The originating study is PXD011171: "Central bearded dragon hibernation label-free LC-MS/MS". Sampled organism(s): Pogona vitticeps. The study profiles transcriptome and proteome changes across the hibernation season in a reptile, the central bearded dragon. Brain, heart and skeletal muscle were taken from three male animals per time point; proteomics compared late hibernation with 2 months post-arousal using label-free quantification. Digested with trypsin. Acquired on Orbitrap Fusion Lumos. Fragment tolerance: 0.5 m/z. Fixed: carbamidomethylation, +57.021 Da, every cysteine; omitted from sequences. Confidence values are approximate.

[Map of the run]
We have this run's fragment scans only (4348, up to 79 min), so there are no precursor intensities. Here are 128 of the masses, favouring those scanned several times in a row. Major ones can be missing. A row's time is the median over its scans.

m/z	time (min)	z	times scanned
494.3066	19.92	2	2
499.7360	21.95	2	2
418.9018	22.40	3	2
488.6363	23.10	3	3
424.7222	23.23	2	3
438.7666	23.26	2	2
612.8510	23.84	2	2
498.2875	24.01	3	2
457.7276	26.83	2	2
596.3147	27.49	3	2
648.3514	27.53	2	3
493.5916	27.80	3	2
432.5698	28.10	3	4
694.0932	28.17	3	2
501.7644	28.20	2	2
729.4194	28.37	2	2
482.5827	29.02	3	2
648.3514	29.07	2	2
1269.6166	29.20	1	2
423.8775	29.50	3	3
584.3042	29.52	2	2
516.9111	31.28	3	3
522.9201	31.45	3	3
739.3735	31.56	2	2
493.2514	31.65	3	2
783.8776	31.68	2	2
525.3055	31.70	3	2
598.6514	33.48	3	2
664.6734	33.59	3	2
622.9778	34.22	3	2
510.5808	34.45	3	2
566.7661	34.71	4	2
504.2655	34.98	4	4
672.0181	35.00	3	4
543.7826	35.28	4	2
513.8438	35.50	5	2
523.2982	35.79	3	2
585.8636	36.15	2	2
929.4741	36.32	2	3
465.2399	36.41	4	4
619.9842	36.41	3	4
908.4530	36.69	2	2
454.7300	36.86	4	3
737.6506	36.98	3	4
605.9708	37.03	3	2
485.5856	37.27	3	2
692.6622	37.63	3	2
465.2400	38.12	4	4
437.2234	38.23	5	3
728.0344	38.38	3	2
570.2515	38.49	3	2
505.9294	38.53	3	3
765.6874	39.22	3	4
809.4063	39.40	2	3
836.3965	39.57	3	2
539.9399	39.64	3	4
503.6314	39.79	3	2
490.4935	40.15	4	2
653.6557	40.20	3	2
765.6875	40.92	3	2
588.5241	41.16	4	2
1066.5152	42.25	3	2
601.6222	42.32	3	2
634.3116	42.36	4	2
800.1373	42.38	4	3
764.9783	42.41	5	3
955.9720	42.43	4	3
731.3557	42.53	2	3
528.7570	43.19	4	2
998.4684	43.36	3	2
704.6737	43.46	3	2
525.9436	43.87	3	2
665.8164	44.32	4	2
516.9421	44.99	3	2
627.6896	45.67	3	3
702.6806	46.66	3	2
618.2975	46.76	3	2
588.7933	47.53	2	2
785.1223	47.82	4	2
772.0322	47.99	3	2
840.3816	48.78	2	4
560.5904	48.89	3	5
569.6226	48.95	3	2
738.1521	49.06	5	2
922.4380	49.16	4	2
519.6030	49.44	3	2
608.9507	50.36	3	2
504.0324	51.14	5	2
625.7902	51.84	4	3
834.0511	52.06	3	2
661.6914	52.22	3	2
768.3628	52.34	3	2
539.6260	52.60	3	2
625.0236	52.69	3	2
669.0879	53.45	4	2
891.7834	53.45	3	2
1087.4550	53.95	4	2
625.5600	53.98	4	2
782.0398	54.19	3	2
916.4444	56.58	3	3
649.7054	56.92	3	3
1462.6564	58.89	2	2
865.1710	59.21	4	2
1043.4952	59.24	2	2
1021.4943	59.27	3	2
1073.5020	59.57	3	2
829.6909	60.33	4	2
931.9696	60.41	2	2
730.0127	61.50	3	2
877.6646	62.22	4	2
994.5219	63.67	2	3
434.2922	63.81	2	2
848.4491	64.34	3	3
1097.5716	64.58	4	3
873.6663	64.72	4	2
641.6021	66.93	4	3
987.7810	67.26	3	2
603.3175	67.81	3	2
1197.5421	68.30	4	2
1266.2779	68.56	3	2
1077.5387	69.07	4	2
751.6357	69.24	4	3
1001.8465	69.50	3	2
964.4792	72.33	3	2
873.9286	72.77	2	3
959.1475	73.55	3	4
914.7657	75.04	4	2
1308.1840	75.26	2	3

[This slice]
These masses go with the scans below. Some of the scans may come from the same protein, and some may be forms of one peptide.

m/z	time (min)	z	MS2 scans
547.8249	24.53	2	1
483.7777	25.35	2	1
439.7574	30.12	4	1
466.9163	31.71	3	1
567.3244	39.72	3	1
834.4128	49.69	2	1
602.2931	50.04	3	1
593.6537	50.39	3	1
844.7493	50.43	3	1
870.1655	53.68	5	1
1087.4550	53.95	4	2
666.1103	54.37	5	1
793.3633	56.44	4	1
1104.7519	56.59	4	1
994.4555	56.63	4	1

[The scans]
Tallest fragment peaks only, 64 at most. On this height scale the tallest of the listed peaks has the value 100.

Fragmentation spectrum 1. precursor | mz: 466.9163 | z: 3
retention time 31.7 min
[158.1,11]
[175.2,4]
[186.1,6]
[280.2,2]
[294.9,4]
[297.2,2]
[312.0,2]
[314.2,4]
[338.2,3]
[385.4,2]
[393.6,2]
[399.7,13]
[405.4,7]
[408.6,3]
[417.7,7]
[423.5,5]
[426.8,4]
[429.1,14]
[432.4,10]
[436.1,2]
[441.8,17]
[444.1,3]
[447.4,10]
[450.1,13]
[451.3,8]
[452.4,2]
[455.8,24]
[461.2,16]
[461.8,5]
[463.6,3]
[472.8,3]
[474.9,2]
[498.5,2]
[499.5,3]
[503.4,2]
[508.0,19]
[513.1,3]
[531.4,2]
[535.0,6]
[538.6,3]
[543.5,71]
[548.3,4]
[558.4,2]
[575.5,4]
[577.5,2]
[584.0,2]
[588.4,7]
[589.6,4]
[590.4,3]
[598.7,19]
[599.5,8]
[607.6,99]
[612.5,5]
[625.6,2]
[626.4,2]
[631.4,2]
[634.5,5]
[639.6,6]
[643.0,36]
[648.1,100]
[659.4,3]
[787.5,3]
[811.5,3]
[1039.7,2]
Shortlist:
* NAQAARQAHLYR	high
Fragment annotation: 607.6: y10++, 543.5: y9++, 643.0: y11++, 508.0: y8++, 461.2: precursor-H2O+++, 429.1: y11+++, 158.1: a2+ or y1-NH3+, 588.4: y4+, 186.1: b2+, 612.5: b6+, 175.2: y1+, 314.2: b3+, 338.2: y2+, 787.5: y6+, 811.5: b8+, 659.4: y5+, 474.9: b9++

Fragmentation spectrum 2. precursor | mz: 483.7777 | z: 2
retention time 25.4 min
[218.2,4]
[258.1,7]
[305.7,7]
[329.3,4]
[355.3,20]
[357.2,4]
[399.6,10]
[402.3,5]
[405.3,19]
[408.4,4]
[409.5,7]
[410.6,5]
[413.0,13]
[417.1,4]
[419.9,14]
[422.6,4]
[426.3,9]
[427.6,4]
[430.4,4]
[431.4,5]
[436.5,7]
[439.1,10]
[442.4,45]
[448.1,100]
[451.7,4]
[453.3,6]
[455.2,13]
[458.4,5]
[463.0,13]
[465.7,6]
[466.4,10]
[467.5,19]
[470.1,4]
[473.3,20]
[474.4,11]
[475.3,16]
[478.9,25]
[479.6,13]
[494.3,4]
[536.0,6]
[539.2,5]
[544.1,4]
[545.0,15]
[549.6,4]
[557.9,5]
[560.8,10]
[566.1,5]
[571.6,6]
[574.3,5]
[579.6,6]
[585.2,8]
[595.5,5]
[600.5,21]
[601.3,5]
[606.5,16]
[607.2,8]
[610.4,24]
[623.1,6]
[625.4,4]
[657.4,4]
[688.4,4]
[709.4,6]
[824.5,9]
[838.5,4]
Shortlist:
* AADVHAVRK	high
Fragment annotation: 448.1: y8++, 610.4: y5+, 473.3: y4+, 355.3: y6++, 413.0: y7++, 824.5: y7+, 258.1: b3+, 709.4: y6+, 402.3: y3+, 494.3: b5+, 357.2: b4+

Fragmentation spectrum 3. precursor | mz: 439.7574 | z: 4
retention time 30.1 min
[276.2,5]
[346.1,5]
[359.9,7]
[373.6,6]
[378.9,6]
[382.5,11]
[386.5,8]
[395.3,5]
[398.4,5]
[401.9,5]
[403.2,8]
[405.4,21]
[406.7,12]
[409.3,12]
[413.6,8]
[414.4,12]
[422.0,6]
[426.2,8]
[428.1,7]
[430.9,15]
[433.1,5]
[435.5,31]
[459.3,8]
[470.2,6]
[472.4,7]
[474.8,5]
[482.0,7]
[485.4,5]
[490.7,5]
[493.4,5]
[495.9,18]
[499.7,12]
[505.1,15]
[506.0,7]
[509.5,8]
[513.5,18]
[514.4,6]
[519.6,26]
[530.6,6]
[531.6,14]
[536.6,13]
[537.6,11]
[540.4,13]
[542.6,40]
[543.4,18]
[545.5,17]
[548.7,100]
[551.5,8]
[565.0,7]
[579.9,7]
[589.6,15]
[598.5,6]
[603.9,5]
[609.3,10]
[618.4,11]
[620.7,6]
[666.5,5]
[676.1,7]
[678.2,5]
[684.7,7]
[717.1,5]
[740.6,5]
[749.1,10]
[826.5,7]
Shortlist: not identified

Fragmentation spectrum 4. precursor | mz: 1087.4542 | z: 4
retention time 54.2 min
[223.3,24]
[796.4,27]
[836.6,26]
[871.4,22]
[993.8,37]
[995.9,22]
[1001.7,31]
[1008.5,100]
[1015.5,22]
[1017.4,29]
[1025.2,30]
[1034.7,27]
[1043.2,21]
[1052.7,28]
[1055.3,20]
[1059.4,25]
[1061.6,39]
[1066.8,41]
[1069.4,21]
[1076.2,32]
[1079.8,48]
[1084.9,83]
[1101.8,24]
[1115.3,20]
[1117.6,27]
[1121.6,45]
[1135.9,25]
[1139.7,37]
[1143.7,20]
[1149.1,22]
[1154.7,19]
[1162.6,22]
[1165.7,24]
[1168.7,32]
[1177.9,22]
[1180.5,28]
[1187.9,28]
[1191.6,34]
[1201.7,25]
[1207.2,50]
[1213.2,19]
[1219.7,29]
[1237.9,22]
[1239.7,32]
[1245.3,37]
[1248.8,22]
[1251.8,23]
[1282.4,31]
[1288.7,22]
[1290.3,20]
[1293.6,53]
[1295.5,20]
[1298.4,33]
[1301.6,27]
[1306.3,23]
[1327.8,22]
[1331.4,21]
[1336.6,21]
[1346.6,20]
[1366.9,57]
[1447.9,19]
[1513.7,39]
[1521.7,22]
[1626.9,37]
Shortlist:
* SYNSYNDSYPDGHDSQYRPFMGHDGYGDLPDNYGSLSR	fairly high
Fragment annotation: 1008.5: y9+, 1366.9: y24++, 1293.6: y12+, 1207.2: y32+++, 1121.6: y10+, 1513.7: y14+, 1139.7: y30+++, 1245.3: y33+++, 1191.6: b10+, 1168.7: y31+++ or y21-H2O++, 1219.7: y11-NH3+, 796.4: y7+, 223.3: a2+, 1177.9: y21++, 995.9: y26+++, 1346.6: b12-NH3+

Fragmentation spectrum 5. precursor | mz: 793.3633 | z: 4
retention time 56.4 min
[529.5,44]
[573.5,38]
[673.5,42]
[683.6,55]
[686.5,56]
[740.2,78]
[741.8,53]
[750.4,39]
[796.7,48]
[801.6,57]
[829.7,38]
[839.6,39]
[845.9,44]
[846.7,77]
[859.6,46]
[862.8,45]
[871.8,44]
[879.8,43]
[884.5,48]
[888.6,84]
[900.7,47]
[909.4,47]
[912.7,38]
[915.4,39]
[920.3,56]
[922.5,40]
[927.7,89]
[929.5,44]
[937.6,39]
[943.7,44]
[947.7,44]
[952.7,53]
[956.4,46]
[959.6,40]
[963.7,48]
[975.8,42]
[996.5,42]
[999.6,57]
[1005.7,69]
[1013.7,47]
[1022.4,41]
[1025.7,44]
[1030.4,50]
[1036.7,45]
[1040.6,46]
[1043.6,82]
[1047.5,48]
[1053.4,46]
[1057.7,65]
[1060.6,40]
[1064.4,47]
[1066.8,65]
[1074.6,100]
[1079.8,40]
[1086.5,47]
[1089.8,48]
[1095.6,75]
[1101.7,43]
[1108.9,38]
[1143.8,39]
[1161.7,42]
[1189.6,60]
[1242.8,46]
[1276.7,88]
Shortlist:
* IDCKPSGTSELEEDEGFSDWSQKLEQR	fairly high
Fragment annotation: 1074.6: y8+, 927.7: y15++, 1276.7: y10+, 888.6: y7+, 1189.6: y9+, 801.6: y6+, 845.9: b15++, 673.5: y5+

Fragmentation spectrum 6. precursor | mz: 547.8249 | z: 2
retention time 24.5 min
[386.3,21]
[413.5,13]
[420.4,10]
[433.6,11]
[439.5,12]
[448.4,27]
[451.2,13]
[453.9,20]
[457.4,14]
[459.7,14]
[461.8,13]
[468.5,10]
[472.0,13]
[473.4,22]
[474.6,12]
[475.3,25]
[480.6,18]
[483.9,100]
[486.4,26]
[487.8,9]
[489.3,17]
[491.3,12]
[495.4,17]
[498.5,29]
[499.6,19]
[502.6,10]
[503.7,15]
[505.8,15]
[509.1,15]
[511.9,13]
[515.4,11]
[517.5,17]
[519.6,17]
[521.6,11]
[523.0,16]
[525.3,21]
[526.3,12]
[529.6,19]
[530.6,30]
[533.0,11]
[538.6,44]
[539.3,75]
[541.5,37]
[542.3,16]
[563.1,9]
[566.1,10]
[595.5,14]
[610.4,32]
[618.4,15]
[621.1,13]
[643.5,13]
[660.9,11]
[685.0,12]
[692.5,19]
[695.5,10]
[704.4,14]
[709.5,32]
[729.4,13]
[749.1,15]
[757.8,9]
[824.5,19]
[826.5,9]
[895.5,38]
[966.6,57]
Relative to scan 2, this peptide measures about 128.09 Da heavier. The peaks in common include scan 2's y4+, y5+, y6+, y7+ and y8++. Shifted by that mass: that scan's b3+ to 386.3 (b4+ here).
Shortlist:
* KAADVHAVRK	high
Fragment annotation: 483.9: y9++, 966.6: y9+, 538.6: precursor-H2O++, 895.5: y8+, 709.5: y6+, 610.4: y5+, 448.4: y8++, 473.4: y4+, 386.3: b4+, 824.5: y7+

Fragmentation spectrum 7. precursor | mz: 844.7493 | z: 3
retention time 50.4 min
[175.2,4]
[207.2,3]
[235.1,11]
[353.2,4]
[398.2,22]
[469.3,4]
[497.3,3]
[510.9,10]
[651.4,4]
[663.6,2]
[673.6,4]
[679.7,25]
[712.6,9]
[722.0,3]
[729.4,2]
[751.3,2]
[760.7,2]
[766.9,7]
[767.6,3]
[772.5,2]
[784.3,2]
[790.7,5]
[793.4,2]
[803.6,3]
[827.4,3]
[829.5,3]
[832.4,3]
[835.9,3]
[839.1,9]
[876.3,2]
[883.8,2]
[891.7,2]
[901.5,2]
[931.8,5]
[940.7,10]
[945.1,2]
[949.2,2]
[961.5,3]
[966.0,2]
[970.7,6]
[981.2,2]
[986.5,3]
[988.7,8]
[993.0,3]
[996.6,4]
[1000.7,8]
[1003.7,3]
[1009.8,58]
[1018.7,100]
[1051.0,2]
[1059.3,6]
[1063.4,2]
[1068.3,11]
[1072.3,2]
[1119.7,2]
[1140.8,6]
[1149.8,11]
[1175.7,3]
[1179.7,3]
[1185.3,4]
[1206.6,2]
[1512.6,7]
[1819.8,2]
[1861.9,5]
Shortlist:
* YAYVPGNSYRPEDGSFTLPSRR	fairly high
Fragment annotation: 1018.7: y18++, 1009.8: b18++, 679.7: y18+++, 398.2: b3+, 1149.8: y20++, 1068.3: y19++, 235.1: b2+, 510.9: y9++, 839.1: precursor-H2O+++, 712.6: y19+++, 766.9: y20+++, 1512.6: b13+, 175.2: y1+, 469.3: a4+, 1185.3: y21++, 651.4: b6+, 1179.7: b21++, 207.2: a2+, 729.4: y6+

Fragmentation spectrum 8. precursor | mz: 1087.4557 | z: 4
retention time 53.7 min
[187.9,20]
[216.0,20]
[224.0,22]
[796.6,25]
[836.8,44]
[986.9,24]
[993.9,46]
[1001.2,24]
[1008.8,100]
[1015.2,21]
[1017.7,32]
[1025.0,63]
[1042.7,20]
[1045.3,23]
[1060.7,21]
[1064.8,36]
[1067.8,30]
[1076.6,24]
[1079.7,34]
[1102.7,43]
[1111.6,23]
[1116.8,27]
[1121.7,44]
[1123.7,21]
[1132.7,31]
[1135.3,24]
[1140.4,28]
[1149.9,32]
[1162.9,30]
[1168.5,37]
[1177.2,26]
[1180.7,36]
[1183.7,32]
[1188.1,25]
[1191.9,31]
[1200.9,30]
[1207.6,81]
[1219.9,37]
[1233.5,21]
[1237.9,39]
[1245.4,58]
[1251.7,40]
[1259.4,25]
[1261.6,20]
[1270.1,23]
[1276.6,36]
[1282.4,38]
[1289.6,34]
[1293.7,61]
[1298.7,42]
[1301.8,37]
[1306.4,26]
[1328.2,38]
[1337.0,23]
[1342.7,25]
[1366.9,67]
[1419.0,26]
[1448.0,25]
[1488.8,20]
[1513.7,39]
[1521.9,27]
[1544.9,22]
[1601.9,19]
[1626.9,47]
Same precursor as scan 4 and at about the same time. Shared peaks include that scan's y7+, y9+, y10+, y12+, y14+ and y24++.
Shortlist:
* SYNSYNDSYPDGHDSQYRPFMGHDGYGDLPDNYGSLSR	fairly high
Fragment annotation: 1008.8: y9+, 1366.9: y24++, 1293.7: y12+, 1121.7: y10+, 1513.7: y14+, 1289.6: b11-NH3+, 1306.4: b11+, 796.6: y7+, 1259.4: y22++

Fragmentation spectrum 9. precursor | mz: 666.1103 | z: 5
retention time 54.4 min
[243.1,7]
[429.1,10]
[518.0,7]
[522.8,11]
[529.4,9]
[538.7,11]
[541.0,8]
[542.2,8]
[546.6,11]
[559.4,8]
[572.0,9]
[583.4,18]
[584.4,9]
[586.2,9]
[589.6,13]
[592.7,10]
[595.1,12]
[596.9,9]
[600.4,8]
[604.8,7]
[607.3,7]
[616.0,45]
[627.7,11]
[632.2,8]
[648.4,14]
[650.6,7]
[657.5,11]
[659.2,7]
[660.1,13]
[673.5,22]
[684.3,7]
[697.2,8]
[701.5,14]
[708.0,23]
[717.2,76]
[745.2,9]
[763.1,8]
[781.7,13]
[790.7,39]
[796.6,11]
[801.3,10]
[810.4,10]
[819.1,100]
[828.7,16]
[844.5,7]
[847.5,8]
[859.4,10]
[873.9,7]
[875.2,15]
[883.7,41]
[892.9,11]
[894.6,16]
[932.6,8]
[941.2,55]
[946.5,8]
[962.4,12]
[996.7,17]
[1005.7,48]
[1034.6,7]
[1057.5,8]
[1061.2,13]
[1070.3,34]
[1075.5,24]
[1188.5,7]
Shortlist:
* IDCKPSGTSELEEDEGFSDWSQKLEQRR	high
Fragment annotation: 819.1: y13++, 717.2: y11++, 941.2: y15++, 1005.7: y16++, 616.0: y9++, 883.7: y14++, 790.7: y12++, 1070.3: y17++, 1075.5: b10+, 673.5: y10++ or a6+, 996.7: y16-H2O++, 701.5: y5+, 781.7: b14++, 1061.2: y17-H2O++, 589.6: y14+++, 595.1: b11++, 859.4: b8+, 1057.5: b10-H2O+, 946.5: b9+, 1188.5: b11+

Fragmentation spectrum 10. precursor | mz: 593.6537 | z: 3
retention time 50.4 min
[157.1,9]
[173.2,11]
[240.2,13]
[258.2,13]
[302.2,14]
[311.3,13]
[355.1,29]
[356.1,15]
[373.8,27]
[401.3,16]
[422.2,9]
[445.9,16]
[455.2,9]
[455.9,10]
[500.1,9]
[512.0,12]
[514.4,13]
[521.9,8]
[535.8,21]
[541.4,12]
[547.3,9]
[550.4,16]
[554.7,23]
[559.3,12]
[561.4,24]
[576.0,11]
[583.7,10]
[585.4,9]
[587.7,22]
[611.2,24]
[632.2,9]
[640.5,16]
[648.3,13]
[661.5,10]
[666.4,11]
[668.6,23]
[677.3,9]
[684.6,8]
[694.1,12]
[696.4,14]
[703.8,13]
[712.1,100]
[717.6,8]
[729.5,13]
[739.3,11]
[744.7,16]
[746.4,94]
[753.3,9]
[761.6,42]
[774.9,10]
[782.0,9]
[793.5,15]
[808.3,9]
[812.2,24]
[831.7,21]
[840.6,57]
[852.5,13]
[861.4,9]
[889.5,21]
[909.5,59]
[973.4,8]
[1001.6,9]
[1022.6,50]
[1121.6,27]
Shortlist:
* VGTVSDVVLYPVKSCR	high
Fragment annotation: 712.1: y12++, 746.4: y6+, 909.5: y7+, 840.6: y15++, 1022.6: y8+, 761.6: y13++, 1121.6: y9+, 373.8: y6++, 812.2: y14++, 561.4: y9++, 668.6: y11++, 550.4: y4+, 258.2: b3+, 240.2: b3-H2O+, 852.5: b9-H2O+, 559.3: b6+, 512.0: y8++, 455.2: y7++, 157.1: b2+, 422.2: y3+

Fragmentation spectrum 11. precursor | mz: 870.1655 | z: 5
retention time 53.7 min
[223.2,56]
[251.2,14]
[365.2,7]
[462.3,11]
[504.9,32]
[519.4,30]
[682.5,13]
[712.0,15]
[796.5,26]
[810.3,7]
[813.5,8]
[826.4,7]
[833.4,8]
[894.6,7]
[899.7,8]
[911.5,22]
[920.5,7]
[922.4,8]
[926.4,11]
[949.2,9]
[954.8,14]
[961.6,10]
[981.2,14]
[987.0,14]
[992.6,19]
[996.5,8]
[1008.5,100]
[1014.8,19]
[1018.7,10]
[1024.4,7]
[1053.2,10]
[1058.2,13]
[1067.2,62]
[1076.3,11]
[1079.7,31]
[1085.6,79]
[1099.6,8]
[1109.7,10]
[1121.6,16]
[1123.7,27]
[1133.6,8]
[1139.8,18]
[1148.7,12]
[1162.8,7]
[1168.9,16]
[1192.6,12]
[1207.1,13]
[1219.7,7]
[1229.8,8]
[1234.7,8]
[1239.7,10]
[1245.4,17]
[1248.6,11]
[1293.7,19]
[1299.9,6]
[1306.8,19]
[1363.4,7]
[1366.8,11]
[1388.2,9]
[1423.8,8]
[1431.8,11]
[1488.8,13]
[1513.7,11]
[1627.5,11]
Same neutral mass as scan 8, at another charge and at about the same time. Recurring here: that scan's y7+, y9+, y10+, y12+, y14+ and y24++.
Shortlist:
* SYNSYNDSYPDGHDSQYRPFMGHDGYGDLPDNYGSLSR	high
Fragment annotation: 1008.5: y9+, 1085.6: y29+++, 223.2: a2+, 504.9: y9++, 519.4: y5+, 796.5: y7+, 911.5: y8+, 1014.8: y27+++, 1293.7: y12+, 1139.8: y30+++, 1121.6: y10+, 1168.9: y31+++ or y21-H2O++, 251.2: b2+, 682.5: y6+, 1207.1: y32+++, 462.3: y4+, 1513.7: y14+, 1076.3: b28+++ or b9-H2O+, 1366.8: y24++, 1627.5: y29++, 1053.2: y28+++, 1099.6: y20++, 1219.7: y11-NH3+, 826.4: b7-H2O+, 365.2: b3+, 894.6: y8-NH3+

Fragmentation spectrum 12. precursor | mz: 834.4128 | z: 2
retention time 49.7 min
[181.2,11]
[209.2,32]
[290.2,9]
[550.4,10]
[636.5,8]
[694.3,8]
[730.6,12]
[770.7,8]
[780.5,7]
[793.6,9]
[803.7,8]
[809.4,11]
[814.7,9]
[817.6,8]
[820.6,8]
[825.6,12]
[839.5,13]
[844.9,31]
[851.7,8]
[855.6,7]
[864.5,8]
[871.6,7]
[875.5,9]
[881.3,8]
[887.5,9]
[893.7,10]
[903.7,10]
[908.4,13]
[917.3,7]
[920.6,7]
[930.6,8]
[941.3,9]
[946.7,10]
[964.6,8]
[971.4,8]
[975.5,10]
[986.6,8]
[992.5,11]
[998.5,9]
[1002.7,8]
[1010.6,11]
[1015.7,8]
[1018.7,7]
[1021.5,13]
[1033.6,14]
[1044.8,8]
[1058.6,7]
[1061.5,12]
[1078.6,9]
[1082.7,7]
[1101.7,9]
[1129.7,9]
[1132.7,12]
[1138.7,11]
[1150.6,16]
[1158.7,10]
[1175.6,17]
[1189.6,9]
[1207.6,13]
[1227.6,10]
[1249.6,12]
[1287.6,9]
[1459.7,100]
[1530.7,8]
Shortlist:
* HAPLVELVDEDSESK	high
Fragment annotation: 1459.7: y13+, 209.2: b2+, 1150.6: y10+, 908.4: y8+, 1021.5: y9+, 1249.6: y11+, 825.6: precursor-H2O++, 730.6: y13++, 181.2: a2+, 809.4: y7+, 1287.6: b12-H2O+, 1530.7: y14+, 694.3: y6+

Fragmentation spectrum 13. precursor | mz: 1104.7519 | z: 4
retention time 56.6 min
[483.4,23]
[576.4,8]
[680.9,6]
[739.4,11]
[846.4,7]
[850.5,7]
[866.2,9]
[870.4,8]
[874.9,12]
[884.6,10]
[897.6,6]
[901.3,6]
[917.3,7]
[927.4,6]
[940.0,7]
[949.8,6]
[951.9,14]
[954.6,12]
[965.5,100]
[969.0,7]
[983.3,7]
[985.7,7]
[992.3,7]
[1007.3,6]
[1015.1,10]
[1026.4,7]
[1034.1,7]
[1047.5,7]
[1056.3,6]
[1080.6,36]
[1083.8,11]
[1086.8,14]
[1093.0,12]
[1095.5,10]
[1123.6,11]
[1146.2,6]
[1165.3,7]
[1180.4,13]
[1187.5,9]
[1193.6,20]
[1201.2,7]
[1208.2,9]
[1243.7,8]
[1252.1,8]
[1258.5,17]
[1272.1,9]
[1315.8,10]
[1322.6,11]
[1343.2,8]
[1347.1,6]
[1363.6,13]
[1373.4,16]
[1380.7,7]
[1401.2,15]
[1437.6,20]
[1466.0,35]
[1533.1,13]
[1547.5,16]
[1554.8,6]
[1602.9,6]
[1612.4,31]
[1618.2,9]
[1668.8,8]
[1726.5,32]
Shortlist:
* SQPERFQPEPYGLEDDNRSLGVDDEGYELDPEYSTVNR	fairly high
Fragment annotation: 965.5: y8+, 1080.6: y9+, 1466.0: b26++, 1726.5: b30++, 1612.4: b28++, 483.4: y8++, 1193.6: y10+, 1437.6: b25++, 1258.5: b22++, 1373.4: b24++, 1401.2: y36+++, 1180.4: b20++, 1322.6: y11+, 1123.6: b19++, 739.4: y6+, 1315.8: b23++, 576.4: y5+, 1668.8: b29++, 850.5: y7-H2O+

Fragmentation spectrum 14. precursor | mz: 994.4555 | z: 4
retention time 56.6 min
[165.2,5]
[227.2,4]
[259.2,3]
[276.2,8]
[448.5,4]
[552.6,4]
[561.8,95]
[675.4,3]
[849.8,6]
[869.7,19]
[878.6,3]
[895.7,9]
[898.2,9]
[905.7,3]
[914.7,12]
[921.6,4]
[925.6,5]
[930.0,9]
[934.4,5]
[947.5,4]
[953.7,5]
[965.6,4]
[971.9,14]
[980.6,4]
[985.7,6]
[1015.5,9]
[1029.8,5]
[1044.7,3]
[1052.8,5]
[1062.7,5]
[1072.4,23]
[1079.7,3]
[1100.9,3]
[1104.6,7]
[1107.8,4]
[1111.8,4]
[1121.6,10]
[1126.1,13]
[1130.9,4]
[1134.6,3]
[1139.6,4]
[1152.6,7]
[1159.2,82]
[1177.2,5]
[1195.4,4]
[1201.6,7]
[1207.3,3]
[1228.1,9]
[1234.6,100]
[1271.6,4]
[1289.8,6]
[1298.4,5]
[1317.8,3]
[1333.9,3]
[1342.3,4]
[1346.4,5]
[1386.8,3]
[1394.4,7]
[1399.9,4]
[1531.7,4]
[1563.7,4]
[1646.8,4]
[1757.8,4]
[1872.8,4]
Shortlist:
* FQPEPYGLEDDNRSLGVDDEGYELDPEYSTVNRR	fairly high
Fragment annotation: 971.9: y16++, 914.7: y15++ or b8-H2O+, 1121.6: y9+, 1015.5: y26+++, 1228.1: y32-H2O+++, 895.7: y7+, 276.2: b2+, 1104.6: y9-NH3+, 1029.8: y17++, 1107.8: y19++, 448.5: y7++, 1531.7: b27-H2O++, 1333.9: y23-H2O++, 259.2: b2-NH3+, 1044.7: b9-NH3+, 675.4: y11++

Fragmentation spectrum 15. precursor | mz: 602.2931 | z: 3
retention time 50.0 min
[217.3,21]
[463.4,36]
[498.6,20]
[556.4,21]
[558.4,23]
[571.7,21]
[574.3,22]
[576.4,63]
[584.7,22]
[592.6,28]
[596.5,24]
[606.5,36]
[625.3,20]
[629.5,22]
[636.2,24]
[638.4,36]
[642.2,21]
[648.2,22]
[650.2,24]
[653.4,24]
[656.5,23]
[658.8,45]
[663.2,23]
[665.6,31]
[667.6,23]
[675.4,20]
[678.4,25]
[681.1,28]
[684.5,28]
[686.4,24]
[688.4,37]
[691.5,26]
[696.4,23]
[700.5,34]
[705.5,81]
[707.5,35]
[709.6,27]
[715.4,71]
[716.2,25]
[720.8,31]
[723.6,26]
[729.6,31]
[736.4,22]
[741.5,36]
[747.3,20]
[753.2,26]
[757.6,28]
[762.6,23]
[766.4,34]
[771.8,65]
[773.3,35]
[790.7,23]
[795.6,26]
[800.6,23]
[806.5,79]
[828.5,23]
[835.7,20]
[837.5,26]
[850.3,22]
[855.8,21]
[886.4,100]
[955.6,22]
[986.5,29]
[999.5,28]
Shortlist:
* ITHGFSGADLTEICQR	high
Fragment annotation: 886.4: b9+, 705.5: y5+, 806.5: y6+, 576.4: y4+, 688.4: y5-NH3+, 463.4: y3+, 606.5: b12-H2O++, 700.5: b7+, 596.5: precursor-H2O+++, 558.4: y4-H2O+, 556.4: b5+

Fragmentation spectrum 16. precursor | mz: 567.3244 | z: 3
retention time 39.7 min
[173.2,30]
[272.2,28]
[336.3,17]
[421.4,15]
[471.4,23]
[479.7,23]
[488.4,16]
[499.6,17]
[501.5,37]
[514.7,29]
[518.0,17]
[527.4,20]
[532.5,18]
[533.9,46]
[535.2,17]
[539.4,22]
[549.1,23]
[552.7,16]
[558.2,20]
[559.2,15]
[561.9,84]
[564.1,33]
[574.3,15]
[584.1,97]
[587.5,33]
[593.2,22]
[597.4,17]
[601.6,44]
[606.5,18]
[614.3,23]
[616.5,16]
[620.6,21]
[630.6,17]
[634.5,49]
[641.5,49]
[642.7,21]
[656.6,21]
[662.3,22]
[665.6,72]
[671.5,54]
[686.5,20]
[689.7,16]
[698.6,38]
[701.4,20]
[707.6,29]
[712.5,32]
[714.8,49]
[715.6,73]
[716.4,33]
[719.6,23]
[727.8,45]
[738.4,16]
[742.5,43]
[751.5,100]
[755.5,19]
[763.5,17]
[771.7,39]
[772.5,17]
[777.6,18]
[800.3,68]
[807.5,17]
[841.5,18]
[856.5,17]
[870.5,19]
Shortlist:
* TGLVKGGENKEVELVK	high
Fragment annotation: 665.6: y12++, 800.3: y15++, 671.5: b13++, 714.8: y13++, 533.9: y15+++, 727.8: b14++, 601.6: y11++, 742.5: b8+, 771.7: y14++, 587.5: y5+, 272.2: b3+, 539.4: b6-NH3+, 777.6: b15++, 499.6: b5+, 856.5: b9+, 488.4: y4+

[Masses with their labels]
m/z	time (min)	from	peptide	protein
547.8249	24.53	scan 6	KAADVHAVRK	PKM
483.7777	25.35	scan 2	AADVHAVRK	PKM
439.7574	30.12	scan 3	unassigned	-
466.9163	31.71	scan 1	NAQAARQAHLYR	PKM
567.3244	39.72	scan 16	TGLVKGGENKEVELVK	a variant or close relative of PKM
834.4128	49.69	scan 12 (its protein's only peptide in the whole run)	HAPLVELVDEDSESK	MCCC1 (rests on one peptide)
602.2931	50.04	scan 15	ITHGFSGADLTEICQR	a variant or close relative of VCP
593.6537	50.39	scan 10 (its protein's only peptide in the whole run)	VGTVSDVVLYPVKSCR	Mitochondrial amidoxime reducing component 2-like (A0A6J0T0T0) (rests on one peptide)
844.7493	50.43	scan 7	YAYVPGNSYRPEDGSFTLPSRR	ARVCF
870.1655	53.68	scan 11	SYNSYNDSYPDGHDSQYRPFMGHDGYGDLPDNYGSLSR	ARVCF
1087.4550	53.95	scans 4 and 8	SYNSYNDSYPDGHDSQYRPFMGHDGYGDLPDNYGSLSR	ARVCF
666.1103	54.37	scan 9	IDCKPSGTSELEEDEGFSDWSQKLEQRR	LSP1
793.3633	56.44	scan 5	IDCKPSGTSELEEDEGFSDWSQKLEQR	LSP1
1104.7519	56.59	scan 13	SQPERFQPEPYGLEDDNRSLGVDDEGYELDPEYSTVNR	ARVCF
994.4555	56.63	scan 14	FQPEPYGLEDDNRSLGVDDEGYELDPEYSTVNRR	ARVCF

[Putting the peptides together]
- Scans 1, 2, 6 and 16: 4 peptides of Pyruvate kinase (PKM, A0ABM5EXZ5) or of its close relatives.
- Scans 4, 7, 8, 11, 13 and 14: 4 peptides of Splicing regulator ARVCF isoform X1 (ARVCF, A0ABM5F324). These scans cover residues 187-224, 232-253 and 275-313 of its 1029 residues.
- Scans 5 and 9: 2 peptides of Lymphocyte-specific protein 1 isoform X1 (LSP1, A0A6J0T741). These scans cover residues 78-105 of its 429 residues.